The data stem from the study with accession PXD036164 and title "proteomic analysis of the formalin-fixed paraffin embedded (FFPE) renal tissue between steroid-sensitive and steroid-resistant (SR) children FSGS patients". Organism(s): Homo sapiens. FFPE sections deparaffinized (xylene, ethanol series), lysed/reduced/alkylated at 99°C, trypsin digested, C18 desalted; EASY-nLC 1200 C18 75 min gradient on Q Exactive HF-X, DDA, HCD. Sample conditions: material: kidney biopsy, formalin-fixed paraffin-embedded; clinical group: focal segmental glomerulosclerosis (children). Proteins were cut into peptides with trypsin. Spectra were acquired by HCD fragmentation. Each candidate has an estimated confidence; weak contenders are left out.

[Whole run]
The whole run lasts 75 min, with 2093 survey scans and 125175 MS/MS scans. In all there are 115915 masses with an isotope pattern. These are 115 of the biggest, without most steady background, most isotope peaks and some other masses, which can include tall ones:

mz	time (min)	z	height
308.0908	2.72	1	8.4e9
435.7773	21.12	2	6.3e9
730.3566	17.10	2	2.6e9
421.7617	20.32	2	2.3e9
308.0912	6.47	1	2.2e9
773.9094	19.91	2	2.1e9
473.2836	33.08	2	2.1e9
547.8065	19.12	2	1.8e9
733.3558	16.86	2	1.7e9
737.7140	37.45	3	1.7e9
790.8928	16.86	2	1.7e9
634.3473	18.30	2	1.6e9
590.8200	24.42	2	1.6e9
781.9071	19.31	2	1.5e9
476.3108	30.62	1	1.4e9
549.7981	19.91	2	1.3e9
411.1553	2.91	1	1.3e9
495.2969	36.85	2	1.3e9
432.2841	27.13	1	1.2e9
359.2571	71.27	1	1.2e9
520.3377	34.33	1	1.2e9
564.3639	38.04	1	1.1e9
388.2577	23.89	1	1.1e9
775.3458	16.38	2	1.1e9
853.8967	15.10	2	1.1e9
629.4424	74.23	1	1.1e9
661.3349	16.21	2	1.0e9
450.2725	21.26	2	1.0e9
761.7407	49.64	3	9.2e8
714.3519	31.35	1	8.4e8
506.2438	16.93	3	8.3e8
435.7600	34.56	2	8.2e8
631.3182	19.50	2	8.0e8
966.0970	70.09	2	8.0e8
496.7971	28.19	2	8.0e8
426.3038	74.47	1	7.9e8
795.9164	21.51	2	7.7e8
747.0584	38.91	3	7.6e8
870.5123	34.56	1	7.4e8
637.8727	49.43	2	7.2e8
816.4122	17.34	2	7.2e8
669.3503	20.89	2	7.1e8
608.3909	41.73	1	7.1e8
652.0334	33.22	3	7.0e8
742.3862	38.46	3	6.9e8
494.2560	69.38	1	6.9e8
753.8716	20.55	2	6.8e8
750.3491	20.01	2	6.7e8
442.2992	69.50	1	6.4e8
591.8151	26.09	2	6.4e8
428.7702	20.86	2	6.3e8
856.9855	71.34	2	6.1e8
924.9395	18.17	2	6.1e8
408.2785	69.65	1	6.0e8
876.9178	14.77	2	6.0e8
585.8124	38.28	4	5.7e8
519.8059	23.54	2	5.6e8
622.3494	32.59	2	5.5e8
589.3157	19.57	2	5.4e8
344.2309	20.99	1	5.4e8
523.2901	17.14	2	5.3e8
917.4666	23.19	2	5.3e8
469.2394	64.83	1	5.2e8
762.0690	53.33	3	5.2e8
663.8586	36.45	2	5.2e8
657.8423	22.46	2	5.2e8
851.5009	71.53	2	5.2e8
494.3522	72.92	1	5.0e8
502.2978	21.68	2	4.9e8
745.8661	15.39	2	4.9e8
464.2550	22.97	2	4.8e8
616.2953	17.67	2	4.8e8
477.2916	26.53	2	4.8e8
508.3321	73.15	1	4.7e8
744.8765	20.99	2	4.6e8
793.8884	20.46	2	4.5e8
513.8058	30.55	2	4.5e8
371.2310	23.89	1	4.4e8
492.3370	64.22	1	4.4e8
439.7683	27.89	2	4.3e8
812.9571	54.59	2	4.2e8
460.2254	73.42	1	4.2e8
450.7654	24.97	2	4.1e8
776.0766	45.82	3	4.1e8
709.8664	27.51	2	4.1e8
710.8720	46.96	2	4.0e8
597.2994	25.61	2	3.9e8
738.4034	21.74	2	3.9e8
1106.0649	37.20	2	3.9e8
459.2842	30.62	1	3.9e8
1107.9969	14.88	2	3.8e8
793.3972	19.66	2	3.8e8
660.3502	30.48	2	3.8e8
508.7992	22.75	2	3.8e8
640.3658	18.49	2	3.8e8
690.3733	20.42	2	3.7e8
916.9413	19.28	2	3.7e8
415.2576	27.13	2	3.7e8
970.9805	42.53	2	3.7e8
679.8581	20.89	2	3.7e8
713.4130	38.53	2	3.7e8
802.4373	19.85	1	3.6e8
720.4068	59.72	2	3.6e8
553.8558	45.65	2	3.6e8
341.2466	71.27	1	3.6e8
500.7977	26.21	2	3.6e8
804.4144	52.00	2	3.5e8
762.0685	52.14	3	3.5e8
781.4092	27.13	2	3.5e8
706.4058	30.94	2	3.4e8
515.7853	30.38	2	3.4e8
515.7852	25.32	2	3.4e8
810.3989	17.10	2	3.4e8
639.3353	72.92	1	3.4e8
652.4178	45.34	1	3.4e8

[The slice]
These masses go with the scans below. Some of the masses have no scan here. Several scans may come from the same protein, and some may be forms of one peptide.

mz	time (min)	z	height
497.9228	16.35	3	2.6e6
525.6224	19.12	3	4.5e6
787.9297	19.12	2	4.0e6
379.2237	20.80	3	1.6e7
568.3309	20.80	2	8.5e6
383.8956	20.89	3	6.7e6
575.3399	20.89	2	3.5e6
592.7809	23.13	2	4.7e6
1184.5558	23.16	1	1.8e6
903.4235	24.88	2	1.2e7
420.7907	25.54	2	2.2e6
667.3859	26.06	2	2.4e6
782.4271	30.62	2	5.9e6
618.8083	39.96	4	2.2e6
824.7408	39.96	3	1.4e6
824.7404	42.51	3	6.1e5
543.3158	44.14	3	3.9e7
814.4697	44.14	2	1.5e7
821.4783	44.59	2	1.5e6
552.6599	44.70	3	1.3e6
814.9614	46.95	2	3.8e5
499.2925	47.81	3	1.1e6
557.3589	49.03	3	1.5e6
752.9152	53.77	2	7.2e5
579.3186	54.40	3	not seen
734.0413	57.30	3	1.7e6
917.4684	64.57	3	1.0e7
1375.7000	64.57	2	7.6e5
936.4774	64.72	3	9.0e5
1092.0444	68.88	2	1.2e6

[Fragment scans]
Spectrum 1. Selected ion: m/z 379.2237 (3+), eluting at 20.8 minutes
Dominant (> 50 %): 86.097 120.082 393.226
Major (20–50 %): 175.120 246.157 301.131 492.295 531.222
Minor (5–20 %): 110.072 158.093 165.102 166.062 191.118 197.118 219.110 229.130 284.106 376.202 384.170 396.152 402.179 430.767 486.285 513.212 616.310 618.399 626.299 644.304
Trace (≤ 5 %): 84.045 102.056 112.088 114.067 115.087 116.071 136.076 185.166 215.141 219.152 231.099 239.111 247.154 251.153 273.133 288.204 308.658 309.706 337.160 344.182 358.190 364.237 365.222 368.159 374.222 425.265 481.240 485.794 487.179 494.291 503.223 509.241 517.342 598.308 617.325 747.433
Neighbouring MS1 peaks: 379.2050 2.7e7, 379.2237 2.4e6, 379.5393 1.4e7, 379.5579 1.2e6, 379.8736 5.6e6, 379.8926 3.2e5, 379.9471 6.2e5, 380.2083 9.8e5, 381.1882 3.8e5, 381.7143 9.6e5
Ion assignments: 175.120 is y1 +R, 517.342 is y4 +SLK(me), 618.399 is y5 +T, 309.706 is y5++, 747.433 is y6 +E, 374.222 is y6++, 430.767 is y7++ +L, 158.093 is y1-NH3, 365.222 is y6-H2O++, 485.794 is y8-H2O++, 486.285 is y8-NH3++, 344.182 is internal LET, 84.045 is Imm-E-H2O, 86.097 is Imm-L/I, 102.056 is Imm-E, 112.088 is Imm-R-NH3, 120.082 is Imm-F
Best candidate: FQLETSLK(me)R
Probability correct: 0.85
Alternative assignments: something unlisted [0.15]
From: Aldo-keto reductase family 7 member A3 (AKR7A3, O95154)

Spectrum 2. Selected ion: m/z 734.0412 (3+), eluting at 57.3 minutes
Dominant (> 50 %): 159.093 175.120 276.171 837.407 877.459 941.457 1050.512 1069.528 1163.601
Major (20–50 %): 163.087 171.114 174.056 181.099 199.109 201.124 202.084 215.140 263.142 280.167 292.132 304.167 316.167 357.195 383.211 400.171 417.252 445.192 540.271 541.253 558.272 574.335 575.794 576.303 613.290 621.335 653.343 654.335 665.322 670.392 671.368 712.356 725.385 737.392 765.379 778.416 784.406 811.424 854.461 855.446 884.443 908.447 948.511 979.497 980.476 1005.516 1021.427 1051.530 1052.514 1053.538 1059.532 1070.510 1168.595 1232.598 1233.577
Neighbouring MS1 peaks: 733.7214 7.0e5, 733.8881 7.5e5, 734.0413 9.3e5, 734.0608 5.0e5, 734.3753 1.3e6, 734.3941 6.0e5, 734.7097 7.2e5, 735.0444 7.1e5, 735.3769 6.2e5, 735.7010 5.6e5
Ion assignments: 175.120 is y1 +R, 276.171 is y2 +T, 574.335 is y5 +NAI, 737.392 is y6 +Y, 884.443 is y7 +M(ox), 941.457 is y8 +G, 765.379 is y13++, 202.084 is b2 +SN, 558.272 is b5 +GWI, 877.459 is y8-CH4SO, 1005.516 is y9-CH4SO, 653.343 is b6-H2O, 654.335 is b6-NH3, 357.195 is internal GWI, 159.093 is Imm-W
Best candidate: SNGWILPTVYQGM(ox)YNAITR
Probability correct: 0.99
From: Aldo-keto reductase family 7 member A3 (AKR7A3, O95154)

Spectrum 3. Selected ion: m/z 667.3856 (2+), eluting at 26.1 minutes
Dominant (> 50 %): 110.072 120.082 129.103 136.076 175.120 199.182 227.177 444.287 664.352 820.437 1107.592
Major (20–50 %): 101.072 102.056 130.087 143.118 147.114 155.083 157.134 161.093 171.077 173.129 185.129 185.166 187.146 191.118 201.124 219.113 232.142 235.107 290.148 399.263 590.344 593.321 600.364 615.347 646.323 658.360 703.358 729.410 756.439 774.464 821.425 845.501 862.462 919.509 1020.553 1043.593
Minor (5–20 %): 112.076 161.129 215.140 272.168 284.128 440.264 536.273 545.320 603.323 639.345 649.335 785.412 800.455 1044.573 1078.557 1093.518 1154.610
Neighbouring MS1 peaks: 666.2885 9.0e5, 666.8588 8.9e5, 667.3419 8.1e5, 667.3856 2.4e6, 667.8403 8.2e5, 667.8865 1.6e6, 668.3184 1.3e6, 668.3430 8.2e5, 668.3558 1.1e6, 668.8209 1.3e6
Ion assignments: 175.120 is y1 +R, 232.142 is y2 +G, 664.352 is y6, 820.437 is y7 +K(fo), 919.509 is y8 +V, 1020.553 is y9 +T, 1107.592 is y10 +S, 227.177 is b2 +IL, 756.439 is y7-CH4SO, 1043.593 is y10-CH4SO, 199.182 is a2
Best candidate: ILSTVK(fo)ATM(ox)LGR
Probability correct: 0.90
From: Vinculin (VCL, P18206)

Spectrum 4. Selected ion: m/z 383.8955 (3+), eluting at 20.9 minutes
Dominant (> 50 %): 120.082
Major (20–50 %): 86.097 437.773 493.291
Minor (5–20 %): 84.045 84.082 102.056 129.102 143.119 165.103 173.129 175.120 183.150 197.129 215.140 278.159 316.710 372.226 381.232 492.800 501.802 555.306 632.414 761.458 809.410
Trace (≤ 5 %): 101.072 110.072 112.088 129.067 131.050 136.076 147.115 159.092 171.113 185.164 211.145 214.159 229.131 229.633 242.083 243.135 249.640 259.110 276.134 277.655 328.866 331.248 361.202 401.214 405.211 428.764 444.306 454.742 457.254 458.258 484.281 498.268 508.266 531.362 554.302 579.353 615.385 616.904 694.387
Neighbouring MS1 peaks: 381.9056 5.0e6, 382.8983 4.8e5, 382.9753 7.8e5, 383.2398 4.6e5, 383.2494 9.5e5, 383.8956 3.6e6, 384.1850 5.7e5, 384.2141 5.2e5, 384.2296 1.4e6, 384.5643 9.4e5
Relative to scan 1, the neutral mass is about 14.02 Da heavier. Recurring here: that scan's y1. Moved by the same mass, divided by the ion's charge: scan 1's y4 to 531.362, y5 to 632.414, y5++ to 316.710, y6 to 761.458, y6++ to 381.232.
Ion assignments: 175.120 is y1 +R, 331.248 is y2 +K(me2), 531.362 is y4 +SL, 632.414 is y5 +T, 316.710 is y5++, 761.458 is y6 +E, 381.232 is y6++, 437.773 is y7++ +L, 501.802 is y8++ +Q, 276.134 is b2 +FQ, 214.159 is y3-NH3++, 615.385 is y5-NH3, 372.226 is y6-H2O++, 428.764 is y7-H2O++, 492.800 is y8-H2O++, 493.291 is y8-NH3++, 259.110 is b2-NH3, 215.140 is internal LE-CO, 243.135 is internal LE, 84.045 is Imm-E-H2O, 86.097 is Imm-L/I, 101.072 is Imm-Q, 102.056 is Imm-E, 112.088 is Imm-R-NH3, 120.082 is Imm-F
Best candidate: FQLETSLK(me2)R
Probability correct: 0.90
From: Aldo-keto reductase family 7 member A3 (AKR7A3, O95154)

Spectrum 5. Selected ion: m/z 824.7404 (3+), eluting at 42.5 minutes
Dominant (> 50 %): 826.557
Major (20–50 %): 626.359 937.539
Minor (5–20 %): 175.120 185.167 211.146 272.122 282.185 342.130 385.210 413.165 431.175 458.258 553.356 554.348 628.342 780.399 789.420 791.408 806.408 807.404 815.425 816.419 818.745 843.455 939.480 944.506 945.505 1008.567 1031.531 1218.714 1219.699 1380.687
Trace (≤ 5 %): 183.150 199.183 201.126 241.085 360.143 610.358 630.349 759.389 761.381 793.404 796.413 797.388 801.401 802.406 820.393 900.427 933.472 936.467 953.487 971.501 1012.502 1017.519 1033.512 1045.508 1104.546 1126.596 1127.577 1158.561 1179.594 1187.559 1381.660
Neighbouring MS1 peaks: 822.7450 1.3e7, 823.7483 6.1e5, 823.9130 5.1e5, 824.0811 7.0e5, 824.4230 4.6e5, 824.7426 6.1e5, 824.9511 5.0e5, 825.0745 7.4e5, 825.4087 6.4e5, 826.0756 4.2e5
Ion assignments: 175.120 is y1 +R, 843.455 is y7, 944.506 is y8 +T, 1031.531 is y9 +S, 1380.687 is y12 +PDH, 1158.561 is y19++, 272.122 is b2 +(cam)-VD, 385.210 is b3 +L, 818.745 is prec-H2O+++, 945.505 is y8 isotope
Best candidate: (cam)-VDLFYLHM(ox)PDHSTPVEETLR
Probability correct: 0.40
Alternative assignments: something unlisted [0.60]
From: Aldo-keto reductase family 7 member A3 (AKR7A3, O95154), if the peptide is right

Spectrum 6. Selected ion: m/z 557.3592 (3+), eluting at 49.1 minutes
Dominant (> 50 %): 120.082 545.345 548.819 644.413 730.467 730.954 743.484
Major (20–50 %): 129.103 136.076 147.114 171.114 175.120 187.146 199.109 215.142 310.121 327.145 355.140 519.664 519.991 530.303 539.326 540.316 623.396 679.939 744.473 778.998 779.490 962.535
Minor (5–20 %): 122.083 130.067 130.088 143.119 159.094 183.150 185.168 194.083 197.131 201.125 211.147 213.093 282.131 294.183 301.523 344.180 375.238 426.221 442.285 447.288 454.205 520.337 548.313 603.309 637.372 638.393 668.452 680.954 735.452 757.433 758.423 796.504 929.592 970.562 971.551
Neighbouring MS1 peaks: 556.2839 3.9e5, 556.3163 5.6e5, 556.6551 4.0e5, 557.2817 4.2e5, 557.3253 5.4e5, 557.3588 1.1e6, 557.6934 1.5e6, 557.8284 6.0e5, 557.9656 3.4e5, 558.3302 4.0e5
Ion assignments: 147.114 is y1 +K, 623.396 is y11++, 679.939 is y12++ +I, 730.467 is y13++ +T, 778.998 is y14++ +P, 519.664 is y14+++, 211.147 is b2 +IP, 129.103 is y1-H2O, 130.088 is y1-NH3, 294.183 is b3-H2O, 183.150 is a2
Best candidate: IPTISTQLK(me2)ILSTVK
Probability correct: 0.35
Alternative assignments: something unlisted [0.65]
From: Vinculin (VCL, P18206), if the peptide is right

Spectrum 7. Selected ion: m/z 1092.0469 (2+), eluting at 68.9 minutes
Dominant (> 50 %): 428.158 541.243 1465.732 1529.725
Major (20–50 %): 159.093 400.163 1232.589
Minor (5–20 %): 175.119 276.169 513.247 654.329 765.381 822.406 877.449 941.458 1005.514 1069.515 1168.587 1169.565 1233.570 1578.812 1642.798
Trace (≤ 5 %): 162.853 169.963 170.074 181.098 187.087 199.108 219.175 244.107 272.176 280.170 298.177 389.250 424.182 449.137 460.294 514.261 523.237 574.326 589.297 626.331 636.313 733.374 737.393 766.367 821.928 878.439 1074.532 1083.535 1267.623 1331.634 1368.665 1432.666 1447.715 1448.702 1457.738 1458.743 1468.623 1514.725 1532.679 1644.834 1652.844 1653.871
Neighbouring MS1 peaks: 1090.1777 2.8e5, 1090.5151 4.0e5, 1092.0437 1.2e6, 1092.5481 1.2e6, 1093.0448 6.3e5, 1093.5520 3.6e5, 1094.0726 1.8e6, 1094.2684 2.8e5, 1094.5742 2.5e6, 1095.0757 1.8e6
Compared with scan 2, the neutral mass is about 17.02 Da lighter. Recurring here: that scan's y1, y2, y5, y6, y8 and y13++. Moved by the same mass: that scan's b5 to 541.243.
Ion assignments: 175.119 is y1 +R, 276.169 is y2 +T, 389.250 is y3 +I, 460.294 is y4 +A, 574.326 is y5 +N, 737.393 is y6 +Y, 941.458 is y8 +GM(ox), 1069.515 is y9 +Q, 1232.589 is y10 +Y, 1331.634 is y11 +V, 1432.666 is y12 +T, 1529.725 is y13 +P, 765.381 is y13++, 1642.798 is y14 +L, 821.928 is y14++, 428.158 is b4, 541.243 is b5 +I, 654.329 is b6 +L, 1005.514 is y9-CH4SO, 1168.587 is y10-CH4SO, 523.237 is b5-H2O, 636.313 is b6-H2O, 733.374 is b7-H2O, 400.163 is a4, 513.247 is a5, 626.331 is a6, 1083.535 is prec-NH3++, 181.098 is internal PT-H2O, 199.108 is internal PT, 244.107 is internal GW, 298.177 is internal PTV, 589.297 is internal PTVYQ, 159.093 is Imm-W
Best candidate: SN(-nh3)GWILPTVYQGM(ox)YNAITR
Probability correct: 0.70
Alternative assignments: something unlisted [0.30]
From: Aldo-keto reductase family 7 member A3 (AKR7A3, O95154), if the peptide is right

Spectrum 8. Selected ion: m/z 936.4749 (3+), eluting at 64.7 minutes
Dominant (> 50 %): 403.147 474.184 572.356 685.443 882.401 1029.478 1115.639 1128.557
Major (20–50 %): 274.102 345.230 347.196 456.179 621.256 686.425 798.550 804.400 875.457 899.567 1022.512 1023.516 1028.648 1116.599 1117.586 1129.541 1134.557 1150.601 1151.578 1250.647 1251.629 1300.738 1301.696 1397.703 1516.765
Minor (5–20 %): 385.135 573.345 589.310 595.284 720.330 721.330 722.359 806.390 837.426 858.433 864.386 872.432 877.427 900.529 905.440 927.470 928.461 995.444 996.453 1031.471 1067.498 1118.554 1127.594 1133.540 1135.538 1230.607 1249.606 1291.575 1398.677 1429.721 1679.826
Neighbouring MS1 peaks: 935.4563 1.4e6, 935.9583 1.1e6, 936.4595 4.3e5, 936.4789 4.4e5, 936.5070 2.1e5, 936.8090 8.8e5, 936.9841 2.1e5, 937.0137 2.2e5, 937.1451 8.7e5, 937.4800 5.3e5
Ion assignments: 345.230 is y3 +GLR, 572.356 is y6 +GGL, 685.443 is y7 +L, 899.567 is y9 +TI, 1115.639 is y11 +SE, 1300.738 is y13 +GQ, 1679.826 is y16 +YSE, 595.284 is b5, 882.401 is b8 +DTA, 1029.478 is b9 +F, 1128.557 is b10 +V, 1291.575 is b11 +Y, 864.386 is b8-H2O, 996.453 is b18-H2O++, 274.102 is internal SEG
Best candidate: GH(cam)TEIDTAFVYSEGQSETILGGLGLR
Probability correct: 0.20
Alternative assignments: (cam)-GHTEIDTAFVYSEGQSETILGGLGLR [0.10]; something unlisted [0.70]
Localization is not certain.
From: Aldo-keto reductase family 7 member A3 (AKR7A3, O95154), if the peptide is right

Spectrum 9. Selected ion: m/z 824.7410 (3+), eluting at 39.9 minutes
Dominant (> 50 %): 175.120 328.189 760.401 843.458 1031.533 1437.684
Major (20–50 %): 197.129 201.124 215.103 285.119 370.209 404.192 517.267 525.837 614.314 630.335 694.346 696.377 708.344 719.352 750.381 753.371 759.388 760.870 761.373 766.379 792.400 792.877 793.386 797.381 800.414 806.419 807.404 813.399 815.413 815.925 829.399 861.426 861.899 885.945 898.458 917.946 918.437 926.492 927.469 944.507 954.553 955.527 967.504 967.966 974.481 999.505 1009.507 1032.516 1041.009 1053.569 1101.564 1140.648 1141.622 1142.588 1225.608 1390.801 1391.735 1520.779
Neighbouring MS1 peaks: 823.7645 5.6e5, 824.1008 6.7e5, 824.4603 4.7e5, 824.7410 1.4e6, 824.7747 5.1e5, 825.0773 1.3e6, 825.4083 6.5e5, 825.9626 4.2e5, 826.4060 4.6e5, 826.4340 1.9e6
Ion assignments: 175.120 is y1 +R, 843.458 is y7, 944.507 is y8 +T, 1031.533 is y9 +S, 1225.608 is y10 +H(cam), 1437.684 is y12 +PD, 719.352 is y12++, 792.877 is y13++ +M(ox), 917.946 is y15++ +LH, 753.371 is y18+++ +LFY, 215.103 is b2 +VD, 328.189 is b3 +L, 926.492 is y8-H2O, 927.469 is y8-NH3, 760.870 is y13-CH4SO++, 885.945 is y15-CH4SO++, 761.373 is y13-CH4SO++ isotope, 793.386 is y13++ isotope
Best candidate: VDLFYLHM(ox)PDH(cam)STPVEETLR
Probability correct: 0.90
From: Aldo-keto reductase family 7 member A3 (AKR7A3, O95154)

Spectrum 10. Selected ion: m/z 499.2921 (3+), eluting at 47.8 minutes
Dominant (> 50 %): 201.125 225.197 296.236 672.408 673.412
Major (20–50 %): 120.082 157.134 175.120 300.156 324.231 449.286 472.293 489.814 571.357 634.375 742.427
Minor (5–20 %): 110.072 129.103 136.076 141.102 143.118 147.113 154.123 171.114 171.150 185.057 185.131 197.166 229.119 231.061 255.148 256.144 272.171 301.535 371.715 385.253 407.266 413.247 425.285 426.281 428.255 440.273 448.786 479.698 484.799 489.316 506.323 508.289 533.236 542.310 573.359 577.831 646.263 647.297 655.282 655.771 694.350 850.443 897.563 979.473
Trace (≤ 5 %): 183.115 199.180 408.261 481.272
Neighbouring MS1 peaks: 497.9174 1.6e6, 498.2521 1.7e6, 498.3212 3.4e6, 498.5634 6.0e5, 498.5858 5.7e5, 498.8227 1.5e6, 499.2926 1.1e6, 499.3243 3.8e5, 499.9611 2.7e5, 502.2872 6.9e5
Ion assignments: 175.120 is y1 +R, 742.427 is y6, 371.715 is y6++, 428.255 is y7++ +I, 484.799 is y8++ +L, 542.310 is y9++ +D, 577.831 is y10++ +A, 634.375 is y11++ +L, 229.119 is b2 +DI, 413.247 is b4 +LA, 201.125 is a2, 300.156 is internal LAD, 324.231 is internal LIP
Best candidate: DILADLIPK(me)EQAR
Probability correct: 0.65
Alternative assignments: DILADLIPKE(me)QAR [0.20]; something unlisted [0.15]
Localization is not certain.
From: Citrate synthase, mitochondrial (CS, O75390)

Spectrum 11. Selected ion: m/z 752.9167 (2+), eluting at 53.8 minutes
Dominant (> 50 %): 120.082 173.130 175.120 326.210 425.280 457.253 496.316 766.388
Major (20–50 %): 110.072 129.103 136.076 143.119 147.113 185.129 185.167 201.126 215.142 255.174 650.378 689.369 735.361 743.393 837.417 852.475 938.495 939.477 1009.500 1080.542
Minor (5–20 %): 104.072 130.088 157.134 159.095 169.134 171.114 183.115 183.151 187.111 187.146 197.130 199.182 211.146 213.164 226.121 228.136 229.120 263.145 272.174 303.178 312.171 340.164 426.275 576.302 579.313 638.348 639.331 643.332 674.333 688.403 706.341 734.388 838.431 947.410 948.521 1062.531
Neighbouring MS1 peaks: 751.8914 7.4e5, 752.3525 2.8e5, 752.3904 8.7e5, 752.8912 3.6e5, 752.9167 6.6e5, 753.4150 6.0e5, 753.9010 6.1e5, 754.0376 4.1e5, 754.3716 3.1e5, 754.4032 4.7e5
Ion assignments: 175.120 is y1 +R, 457.253 is y4 +APN, 766.388 is y7 +PPD, 837.417 is y8 +A, 1009.500 is y10 +AT, 1080.542 is y11 +A, 255.174 is b2 +(fo)-LL, 326.210 is b3 +A, 425.280 is b4 +V, 496.316 is b5 +A, 1062.531 is y11-H2O, 650.378 is b7-H2O
Best candidate: (fo)-LLAVAATAPPDAPNR
Probability correct: 0.90
From: Vinculin (VCL, P18206)

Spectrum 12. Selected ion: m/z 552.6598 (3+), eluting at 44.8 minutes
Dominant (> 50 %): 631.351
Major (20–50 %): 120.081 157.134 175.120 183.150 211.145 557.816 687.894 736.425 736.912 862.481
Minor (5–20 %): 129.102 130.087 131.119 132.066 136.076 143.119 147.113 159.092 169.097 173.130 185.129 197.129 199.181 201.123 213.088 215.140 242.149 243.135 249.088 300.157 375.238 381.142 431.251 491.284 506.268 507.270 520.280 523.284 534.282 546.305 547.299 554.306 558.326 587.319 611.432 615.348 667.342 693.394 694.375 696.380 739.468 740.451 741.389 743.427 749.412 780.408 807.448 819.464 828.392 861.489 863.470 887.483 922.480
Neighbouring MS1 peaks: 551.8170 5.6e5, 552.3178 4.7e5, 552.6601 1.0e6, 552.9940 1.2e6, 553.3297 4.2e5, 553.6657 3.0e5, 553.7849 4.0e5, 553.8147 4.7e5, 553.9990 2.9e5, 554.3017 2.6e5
Ion assignments: 175.120 is y1 +R, 375.238 is y3 +SL, 587.319 is y5 +PD, 557.816 is y10++, 631.351 is y11++ +F, 687.894 is y12++ +L, 736.425 is y13++ +P, 491.284 is y13+++, 185.129 is b2 +AI, 696.380 is b7-NH3, 157.134 is a2, 120.081 is Imm-F
Best candidate: AIPLFGNSLK(me2)PDSLR
Probability correct: 0.80
Alternative assignments: something unlisted [0.20]
From: Aldo-keto reductase family 7 member A3 (AKR7A3, O95154), if the peptide is right

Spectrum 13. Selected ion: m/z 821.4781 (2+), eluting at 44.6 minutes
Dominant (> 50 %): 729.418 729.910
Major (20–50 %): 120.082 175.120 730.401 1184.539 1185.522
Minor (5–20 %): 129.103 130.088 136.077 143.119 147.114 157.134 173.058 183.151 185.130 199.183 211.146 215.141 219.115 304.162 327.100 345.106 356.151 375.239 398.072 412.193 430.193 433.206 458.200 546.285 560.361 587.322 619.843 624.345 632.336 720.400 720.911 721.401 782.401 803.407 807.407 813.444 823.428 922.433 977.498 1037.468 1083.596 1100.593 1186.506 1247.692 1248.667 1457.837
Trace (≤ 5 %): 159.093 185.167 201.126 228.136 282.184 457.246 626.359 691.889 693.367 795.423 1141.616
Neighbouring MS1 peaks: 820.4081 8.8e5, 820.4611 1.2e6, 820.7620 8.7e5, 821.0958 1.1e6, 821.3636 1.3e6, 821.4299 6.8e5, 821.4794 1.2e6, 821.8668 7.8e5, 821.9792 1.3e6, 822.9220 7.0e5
Ion assignments: 175.120 is y1 +R, 375.239 is y3 +SL, 587.322 is y5 +PD, 729.418 is y6 +K(me), 1100.593 is y10, 1247.692 is y11 +F, 624.345 is y11++, 1457.837 is y13 +PL, 185.130 is b2 +AI, 282.184 is b3 +P, 1083.596 is y10-NH3, 720.400 is y13-H2O++, 720.911 is y13-NH3++, 157.134 is a2, 120.082 is Imm-F
Best candidate: AIPLFGNSLK(me)PDSLR
Probability correct: 0.80
Alternative assignments: something unlisted [0.20]
From: Aldo-keto reductase family 7 member A3 (AKR7A3, O95154), if the peptide is right

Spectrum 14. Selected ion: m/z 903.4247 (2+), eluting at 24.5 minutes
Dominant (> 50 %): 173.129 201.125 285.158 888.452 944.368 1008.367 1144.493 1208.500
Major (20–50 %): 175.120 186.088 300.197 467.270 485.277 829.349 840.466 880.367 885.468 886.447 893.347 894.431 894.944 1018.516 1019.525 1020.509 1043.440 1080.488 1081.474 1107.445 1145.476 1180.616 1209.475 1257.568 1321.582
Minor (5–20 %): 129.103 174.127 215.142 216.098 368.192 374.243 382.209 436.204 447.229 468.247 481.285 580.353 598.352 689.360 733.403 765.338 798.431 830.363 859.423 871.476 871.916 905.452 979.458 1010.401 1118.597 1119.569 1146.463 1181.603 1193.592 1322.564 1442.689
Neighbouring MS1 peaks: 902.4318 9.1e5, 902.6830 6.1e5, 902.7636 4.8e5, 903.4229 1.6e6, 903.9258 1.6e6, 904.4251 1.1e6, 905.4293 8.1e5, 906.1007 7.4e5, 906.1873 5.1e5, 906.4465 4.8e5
Ion assignments: 175.120 is y1 +R, 436.204 is y4 +GGM(ox), 893.347 is y7 +MM(diox)Y, 1008.367 is y8 +D, 1107.445 is y9 +V, 1208.500 is y10 +T, 1321.582 is y11 +I, 201.125 is b2 +TV, 300.197 is b3 +V, 485.277 is b5 +GQ, 598.352 is b6 +I, 829.349 is y7-CH4SO, 944.368 is y8-CH4SO, 1043.440 is y9-CH4SO, 1144.493 is y10-CH4SO, 1257.568 is y11-CH4SO, 467.270 is b5-H2O, 468.247 is b5-NH3, 580.353 is b6-H2O, 173.129 is a2, 894.431 is prec-H2O++, 285.158 is internal VGQ
Best candidate: TVVGQITVDMM(diox)YGGM(ox)R
Probability correct: 0.80
Alternative assignments: TVVGQITVDM(ox)M(diox)YGGMR [0.05]
Localization is not certain.
From: Citrate synthase, mitochondrial (CS, O75390)

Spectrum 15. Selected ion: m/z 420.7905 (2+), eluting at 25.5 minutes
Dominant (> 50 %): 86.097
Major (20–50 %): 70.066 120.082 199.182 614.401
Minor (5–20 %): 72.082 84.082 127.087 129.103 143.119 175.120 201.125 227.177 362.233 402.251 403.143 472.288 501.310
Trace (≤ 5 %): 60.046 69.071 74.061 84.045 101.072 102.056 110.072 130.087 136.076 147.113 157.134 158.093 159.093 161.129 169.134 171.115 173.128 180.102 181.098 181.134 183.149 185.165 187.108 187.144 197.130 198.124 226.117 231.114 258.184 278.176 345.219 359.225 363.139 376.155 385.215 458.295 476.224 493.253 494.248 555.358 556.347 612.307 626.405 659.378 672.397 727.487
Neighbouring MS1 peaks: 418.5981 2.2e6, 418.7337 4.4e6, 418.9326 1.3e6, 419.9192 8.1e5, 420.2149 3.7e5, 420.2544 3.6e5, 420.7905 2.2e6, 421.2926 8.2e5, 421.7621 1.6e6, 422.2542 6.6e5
Ion assignments: 175.120 is y1 +R, 402.251 is y3 +AK(fo), 614.401 is y5 +LV, 727.487 is y6 +L, 227.177 is b2 +IL, 158.093 is y1-NH3, 199.182 is a2, 143.119 is internal VA-CO, 171.115 is internal VA, 72.082 is Imm-V, 86.097 is Imm-L/I
Best candidate: ILLVAK(fo)R
Probability correct: 0.90
From: Vinculin (VCL, P18206)

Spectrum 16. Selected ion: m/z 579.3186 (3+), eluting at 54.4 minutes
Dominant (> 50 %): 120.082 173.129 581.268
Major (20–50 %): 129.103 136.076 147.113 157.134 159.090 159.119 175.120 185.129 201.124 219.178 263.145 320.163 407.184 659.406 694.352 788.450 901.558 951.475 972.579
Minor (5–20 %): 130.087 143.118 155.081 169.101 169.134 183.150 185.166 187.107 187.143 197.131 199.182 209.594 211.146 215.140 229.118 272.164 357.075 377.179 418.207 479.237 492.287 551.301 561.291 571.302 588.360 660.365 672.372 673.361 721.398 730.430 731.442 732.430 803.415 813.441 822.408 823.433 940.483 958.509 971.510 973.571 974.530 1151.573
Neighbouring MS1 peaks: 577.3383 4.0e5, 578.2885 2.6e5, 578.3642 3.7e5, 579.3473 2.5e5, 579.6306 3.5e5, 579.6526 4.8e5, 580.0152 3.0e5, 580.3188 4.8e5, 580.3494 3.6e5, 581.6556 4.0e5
Ion assignments: 175.120 is y1 +R, 418.207 is y3 +QD, 581.268 is y4 +Y, 694.352 is y5 +I, 822.408 is y6 +Q, 1151.573 is y9 +TVE, 201.124 is b2 +SI, 173.129 is a2, 136.076 is Imm-Y
Best candidate: SILGTLTVEQIYQDR
Probability correct: 0.99
From: Flotillin-2 (FLOT2, Q14254)

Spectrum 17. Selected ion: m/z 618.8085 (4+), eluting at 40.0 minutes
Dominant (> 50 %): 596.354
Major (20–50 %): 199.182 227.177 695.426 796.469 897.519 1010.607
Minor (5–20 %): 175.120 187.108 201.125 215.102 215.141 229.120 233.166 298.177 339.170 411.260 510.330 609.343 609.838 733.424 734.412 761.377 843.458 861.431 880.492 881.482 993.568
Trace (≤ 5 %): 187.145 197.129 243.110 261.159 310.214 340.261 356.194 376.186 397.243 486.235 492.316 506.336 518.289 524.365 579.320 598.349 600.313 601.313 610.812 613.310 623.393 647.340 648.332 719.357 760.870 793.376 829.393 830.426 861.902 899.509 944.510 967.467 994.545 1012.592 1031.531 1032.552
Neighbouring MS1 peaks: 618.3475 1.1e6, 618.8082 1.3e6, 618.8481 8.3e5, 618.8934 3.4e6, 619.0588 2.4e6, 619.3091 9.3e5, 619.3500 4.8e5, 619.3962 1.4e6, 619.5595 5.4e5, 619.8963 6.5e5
Ion assignments: 175.120 is y1 +R, 518.289 is y4 +ETL, 647.340 is y5 +E, 843.458 is y7 +PV, 944.510 is y8 +T, 1031.531 is y9 +S, 613.310 is y10++ +H(cam), 719.357 is y12++ +PD, 215.102 is b2 +VD, 187.108 is a2
Best candidate: VDLFYLHM(ox)PDH(cam)STPVEETLR
Probability correct: 0.35
Alternative assignments: something unlisted [0.65]
From: Aldo-keto reductase family 7 member A3 (AKR7A3, O95154), if the peptide is right

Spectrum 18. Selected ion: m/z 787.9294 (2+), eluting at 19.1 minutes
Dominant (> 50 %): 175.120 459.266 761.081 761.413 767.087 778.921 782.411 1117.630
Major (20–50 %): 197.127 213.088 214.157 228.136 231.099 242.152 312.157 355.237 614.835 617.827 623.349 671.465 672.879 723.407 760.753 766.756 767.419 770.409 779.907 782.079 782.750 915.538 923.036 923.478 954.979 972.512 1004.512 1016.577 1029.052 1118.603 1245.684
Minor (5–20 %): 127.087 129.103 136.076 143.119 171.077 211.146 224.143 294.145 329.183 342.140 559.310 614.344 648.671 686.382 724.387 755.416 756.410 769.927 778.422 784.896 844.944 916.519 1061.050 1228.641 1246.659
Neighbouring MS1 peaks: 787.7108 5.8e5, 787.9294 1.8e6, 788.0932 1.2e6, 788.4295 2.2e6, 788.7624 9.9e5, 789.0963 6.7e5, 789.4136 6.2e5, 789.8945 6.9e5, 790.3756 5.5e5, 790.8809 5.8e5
Ion assignments: 175.120 is y1 +R, 671.465 is y5, 915.538 is y7 +ED, 1016.577 is y8 +T, 1117.630 is y9 +T, 559.310 is y9++, 1245.684 is y10 +Q, 623.349 is y10++, 672.879 is y11++ +V, 723.407 is y12++ +T, 231.099 is b2 +ET, 1228.641 is y10-NH3, 614.344 is y10-H2O++, 614.835 is y10-NH3++, 213.088 is b2-H2O, 312.157 is b3-H2O, 778.921 is prec-H2O++, 329.183 is internal TVQ, 355.237 is internal QIL
Best candidate: ETVQTTEDQILK(me)R
Probability correct: 0.85
Alternative assignments: something unlisted [0.15]
From: Vinculin (VCL, P18206)

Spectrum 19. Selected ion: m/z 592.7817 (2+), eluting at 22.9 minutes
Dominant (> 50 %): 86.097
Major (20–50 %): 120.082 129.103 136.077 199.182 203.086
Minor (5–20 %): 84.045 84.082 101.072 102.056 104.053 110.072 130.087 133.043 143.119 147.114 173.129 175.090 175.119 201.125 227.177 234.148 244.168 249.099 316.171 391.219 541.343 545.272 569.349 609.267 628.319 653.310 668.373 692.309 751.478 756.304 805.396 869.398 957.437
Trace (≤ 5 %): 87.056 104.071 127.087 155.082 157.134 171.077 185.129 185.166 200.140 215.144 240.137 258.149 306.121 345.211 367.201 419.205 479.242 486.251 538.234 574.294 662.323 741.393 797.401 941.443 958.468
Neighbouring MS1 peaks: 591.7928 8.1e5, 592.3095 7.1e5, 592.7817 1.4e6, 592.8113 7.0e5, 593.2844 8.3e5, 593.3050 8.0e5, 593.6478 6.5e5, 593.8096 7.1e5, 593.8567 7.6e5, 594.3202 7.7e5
Ion assignments: 175.119 is y1 +R, 538.234 is y4 +EM(ox)S, 609.267 is y5 +A, 756.304 is y6 +M(ox), 869.398 is y7 +L, 203.086 is b2 +MA, 316.171 is b3 +L, 545.272 is y5-CH4SO, 692.309 is y6-CH4SO, 805.396 is y7-CH4SO, 175.090 is a2, 84.045 is Imm-E-H2O, 86.097 is Imm-L/I, 102.056 is Imm-E, 104.053 is Imm-M
Best candidate: MALLM(ox)AEM(ox)SR
Probability correct: 0.99
From: Vinculin (VCL, P18206)

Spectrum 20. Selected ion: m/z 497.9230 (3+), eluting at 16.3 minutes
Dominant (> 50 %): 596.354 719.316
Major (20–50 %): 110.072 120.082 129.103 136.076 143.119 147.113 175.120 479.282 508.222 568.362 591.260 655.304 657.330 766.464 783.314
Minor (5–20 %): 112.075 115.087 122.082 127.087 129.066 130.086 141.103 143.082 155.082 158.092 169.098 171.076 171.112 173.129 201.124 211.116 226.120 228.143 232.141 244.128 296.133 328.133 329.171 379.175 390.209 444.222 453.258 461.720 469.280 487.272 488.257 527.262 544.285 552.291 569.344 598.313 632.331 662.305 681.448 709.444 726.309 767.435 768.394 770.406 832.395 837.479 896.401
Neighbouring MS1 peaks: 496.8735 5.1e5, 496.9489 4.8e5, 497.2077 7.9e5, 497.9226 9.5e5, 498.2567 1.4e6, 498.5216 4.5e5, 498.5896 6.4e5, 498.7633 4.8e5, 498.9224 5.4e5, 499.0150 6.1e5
Ion assignments: 175.120 is y1 +R, 232.141 is y2 +G, 379.175 is y3 +M(ox), 508.222 is y4 +E, 328.133 is y5++ +M(ox), 726.309 is y6 +A, 783.314 is y7 +G, 896.401 is y8 +L, 228.143 is b2 +AR, 596.354 is b6, 709.444 is b7 +L, 766.464 is b8 +G, 158.092 is y1-NH3, 444.222 is y4-CH4SO, 591.260 is y5-CH4SO, 296.133 is y5-CH4SO++, 719.316 is y7-CH4SO, 211.116 is b2-NH3, 479.282 is b5-H2O, 568.362 is a6, 681.448 is a7
Best candidate: ARPATVLGAM(ox)EM(ox)GR
Probability correct: 0.99
From: Aldo-keto reductase family 7 member A3 (AKR7A3, O95154) (or a close relative)

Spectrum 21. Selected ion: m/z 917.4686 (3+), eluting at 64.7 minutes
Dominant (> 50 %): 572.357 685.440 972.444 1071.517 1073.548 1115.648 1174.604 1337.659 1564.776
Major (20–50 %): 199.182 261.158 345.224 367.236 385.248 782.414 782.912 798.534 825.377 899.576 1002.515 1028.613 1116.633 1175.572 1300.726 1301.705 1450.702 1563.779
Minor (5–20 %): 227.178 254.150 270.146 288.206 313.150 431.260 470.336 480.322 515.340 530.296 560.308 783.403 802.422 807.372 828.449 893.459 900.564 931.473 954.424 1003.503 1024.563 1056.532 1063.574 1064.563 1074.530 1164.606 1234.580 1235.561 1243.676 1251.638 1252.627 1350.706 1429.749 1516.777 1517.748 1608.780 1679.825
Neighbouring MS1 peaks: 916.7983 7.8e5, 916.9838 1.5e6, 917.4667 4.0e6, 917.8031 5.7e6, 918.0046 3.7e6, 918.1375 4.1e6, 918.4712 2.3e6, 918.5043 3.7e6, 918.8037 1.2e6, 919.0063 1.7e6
Ion assignments: 288.206 is y2 +LR, 345.224 is y3 +G, 515.340 is y5 +GL, 572.357 is y6 +G, 685.440 is y7 +L, 798.534 is y8 +I, 899.576 is y9 +T, 1028.613 is y10 +E, 1115.648 is y11 +S, 1300.726 is y13 +GQ, 1429.749 is y14 +E, 1516.777 is y15 +S, 825.377 is b8, 972.444 is b9 +F, 1071.517 is b10 +V, 1234.580 is b11 +Y, 807.372 is b8-H2O, 954.424 is b9-H2O
Best candidate: GHTEIDTAFVYSEGQSETILGGLGLR
Probability correct: 0.99
From: Aldo-keto reductase family 7 member A3 (AKR7A3, O95154)
Likely interfering peptide: LLGTIYTAAEEIEAVGGK (2+, m/z 918.00): 227.178 is b2, 261.158 is y3, 385.248 is b4, 431.260 is y5, 560.308 is y6, 931.473 is y9, 1002.515 is y10, 1073.548 is y11, 1174.604 is y12, 1337.659 is y13

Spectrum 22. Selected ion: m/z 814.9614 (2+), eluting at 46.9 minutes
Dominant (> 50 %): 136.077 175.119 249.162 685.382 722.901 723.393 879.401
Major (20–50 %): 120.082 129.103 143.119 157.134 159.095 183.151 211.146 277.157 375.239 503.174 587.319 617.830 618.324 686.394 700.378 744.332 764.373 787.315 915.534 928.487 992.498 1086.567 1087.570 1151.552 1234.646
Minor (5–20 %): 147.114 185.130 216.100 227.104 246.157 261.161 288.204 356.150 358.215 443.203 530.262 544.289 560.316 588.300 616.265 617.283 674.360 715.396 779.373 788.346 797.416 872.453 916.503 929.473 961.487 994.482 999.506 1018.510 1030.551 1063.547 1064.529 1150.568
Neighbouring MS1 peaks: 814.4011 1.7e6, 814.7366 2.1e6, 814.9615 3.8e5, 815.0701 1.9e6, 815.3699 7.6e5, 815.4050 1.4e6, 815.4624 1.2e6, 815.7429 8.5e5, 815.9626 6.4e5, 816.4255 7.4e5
Ion assignments: 175.119 is y1 +R, 288.204 is y2 +L, 375.239 is y3 +S, 587.319 is y5 +PD, 715.396 is y6 +K, 915.534 is y8 +SL, 1030.551 is y9 +N(deam), 1087.570 is y10 +G, 544.289 is y10++, 1234.646 is y11 +F, 617.830 is y11++, 674.360 is y12++ +L, 722.901 is y13++ +P, 185.130 is b2 +AI, 358.215 is y3-NH3, 157.134 is a2, 530.262 is internal PLFGN(deam), 120.082 is Imm-F
Best candidate: AIPLFGN(deam)SLKPDSLR
Probability correct: 0.95
From: Aldo-keto reductase family 7 member A3 (AKR7A3, O95154)

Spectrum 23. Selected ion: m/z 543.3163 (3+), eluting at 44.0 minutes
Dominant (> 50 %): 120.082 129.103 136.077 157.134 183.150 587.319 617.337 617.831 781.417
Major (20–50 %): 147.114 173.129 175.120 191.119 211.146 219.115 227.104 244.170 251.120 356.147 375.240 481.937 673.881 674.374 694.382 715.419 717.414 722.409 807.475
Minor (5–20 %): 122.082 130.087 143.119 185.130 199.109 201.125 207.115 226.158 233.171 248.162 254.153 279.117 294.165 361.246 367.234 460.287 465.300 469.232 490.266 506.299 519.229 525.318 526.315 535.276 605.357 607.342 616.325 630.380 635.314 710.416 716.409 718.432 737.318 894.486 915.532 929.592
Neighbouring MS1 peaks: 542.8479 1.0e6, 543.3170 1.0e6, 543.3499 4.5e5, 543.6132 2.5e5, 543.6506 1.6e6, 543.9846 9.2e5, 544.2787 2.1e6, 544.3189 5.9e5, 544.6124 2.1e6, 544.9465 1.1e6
Compared with scan 22, the neutral mass is about 0.98 Da lighter. Shared peaks include that scan's b2, y1, y3, y5 and y8. Moved by the same mass, divided by the ion's charge: that scan's y11++ to 617.337, y12++ to 673.881, y13++ to 722.409.
Ion assignments: 175.120 is y1 +R, 375.240 is y3 +SL, 490.266 is y4 +D, 587.319 is y5 +P, 294.165 is y5++, 715.419 is y6 +K, 915.532 is y8 +SL, 617.337 is y11++ +FGN, 673.881 is y12++ +L, 722.409 is y13++ +P, 481.937 is y13+++, 185.130 is b2 +AI, 157.134 is a2, 120.082 is Imm-F
Best candidate: AIPLFGNSLKPDSLR
Probability correct: 0.99
From: Aldo-keto reductase family 7 member A3 (AKR7A3, O95154)
Likely interfering peptide: AFYPEEISSM(ox)VLTK (3+, m/z 544.28): 147.114 is y1, 219.115 is b2, 248.162 is y2, 361.246 is y3, 694.382 is y6, 737.318 is b6, 781.417 is y7

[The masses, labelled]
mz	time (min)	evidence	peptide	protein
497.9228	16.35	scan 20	ARPATVLGAM(ox)EM(ox)GR	AKR7A3 (or a close relative)
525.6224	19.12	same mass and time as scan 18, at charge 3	ETVQTTEDQILK(me)R	VCL
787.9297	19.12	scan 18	ETVQTTEDQILK(me)R	VCL
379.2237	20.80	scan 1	FQLETSLK(me)R	AKR7A3
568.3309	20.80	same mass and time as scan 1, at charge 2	FQLETSLK(me)R	AKR7A3
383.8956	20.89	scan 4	FQLETSLK(me2)R	AKR7A3
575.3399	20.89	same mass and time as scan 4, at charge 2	FQLETSLK(me2)R	AKR7A3
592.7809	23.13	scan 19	MALLM(ox)AEM(ox)SR	VCL
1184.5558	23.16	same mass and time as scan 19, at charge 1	MALLM(ox)AEM(ox)SR	VCL
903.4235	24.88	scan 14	TVVGQITVDMM(diox)YGGM(ox)R (site uncertain)	CS
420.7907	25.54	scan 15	ILLVAK(fo)R	VCL
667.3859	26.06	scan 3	ILSTVK(fo)ATM(ox)LGR	VCL
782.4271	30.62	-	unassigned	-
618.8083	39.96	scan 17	VDLFYLHM(ox)PDH(cam)STPVEETLR (only a guess)	AKR7A3, if the peptide is right
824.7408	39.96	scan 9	VDLFYLHM(ox)PDH(cam)STPVEETLR	AKR7A3
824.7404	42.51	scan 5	(cam)-VDLFYLHM(ox)PDHSTPVEETLR (only a guess)	AKR7A3, if the peptide is right
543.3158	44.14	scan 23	AIPLFGNSLKPDSLR	AKR7A3
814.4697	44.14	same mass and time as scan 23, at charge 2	AIPLFGNSLKPDSLR	AKR7A3
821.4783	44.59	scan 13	AIPLFGNSLK(me)PDSLR (uncertain)	AKR7A3, if the peptide is right
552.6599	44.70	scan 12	AIPLFGNSLK(me2)PDSLR (uncertain)	AKR7A3, if the peptide is right
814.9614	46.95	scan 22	AIPLFGN(deam)SLKPDSLR	AKR7A3
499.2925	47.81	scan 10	DILADLIPK(me)EQAR (site uncertain)	CS
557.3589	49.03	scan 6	IPTISTQLK(me2)ILSTVK (only a guess)	VCL, if the peptide is right
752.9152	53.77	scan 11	(fo)-LLAVAATAPPDAPNR	VCL
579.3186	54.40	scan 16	SILGTLTVEQIYQDR	FLOT2
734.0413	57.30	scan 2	SNGWILPTVYQGM(ox)YNAITR	AKR7A3
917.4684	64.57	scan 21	GHTEIDTAFVYSEGQSETILGGLGLR	AKR7A3
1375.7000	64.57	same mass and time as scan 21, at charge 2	GHTEIDTAFVYSEGQSETILGGLGLR	AKR7A3
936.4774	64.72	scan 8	GH(cam)TEIDTAFVYSEGQSETILGGLGLR (only a guess)	AKR7A3, if the peptide is right
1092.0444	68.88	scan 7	SN(-nh3)GWILPTVYQGM(ox)YNAITR (uncertain)	AKR7A3, if the peptide is right

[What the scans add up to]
- Scans 1, 2, 4, 9, 20, 21, 22 and 23: 6 peptides of Aldo-keto reductase family 7 member A3 (AKR7A3, O95154). These scans cover residues 8-21, 39-64, 78-101, 107-126 and 159-177 of its 331 residues. 1 of the peptides could also come from a close relative. Scans 5, 7, 8, 12, 13 and 17 may belong here too.
- Scans 3, 11, 15, 18 and 19: 5 peptides of Vinculin (VCL, P18206). These scans cover residues 60-72, 608-622, 763-769, 994-1003 and 1065-1076 of its 1134 residues. Scan 6 may belong here too.
- Scans 10 and 14: 2 peptides of Citrate synthase, mitochondrial (CS, O75390). These scans cover residues 35-47 and 58-73 of its 466 residues.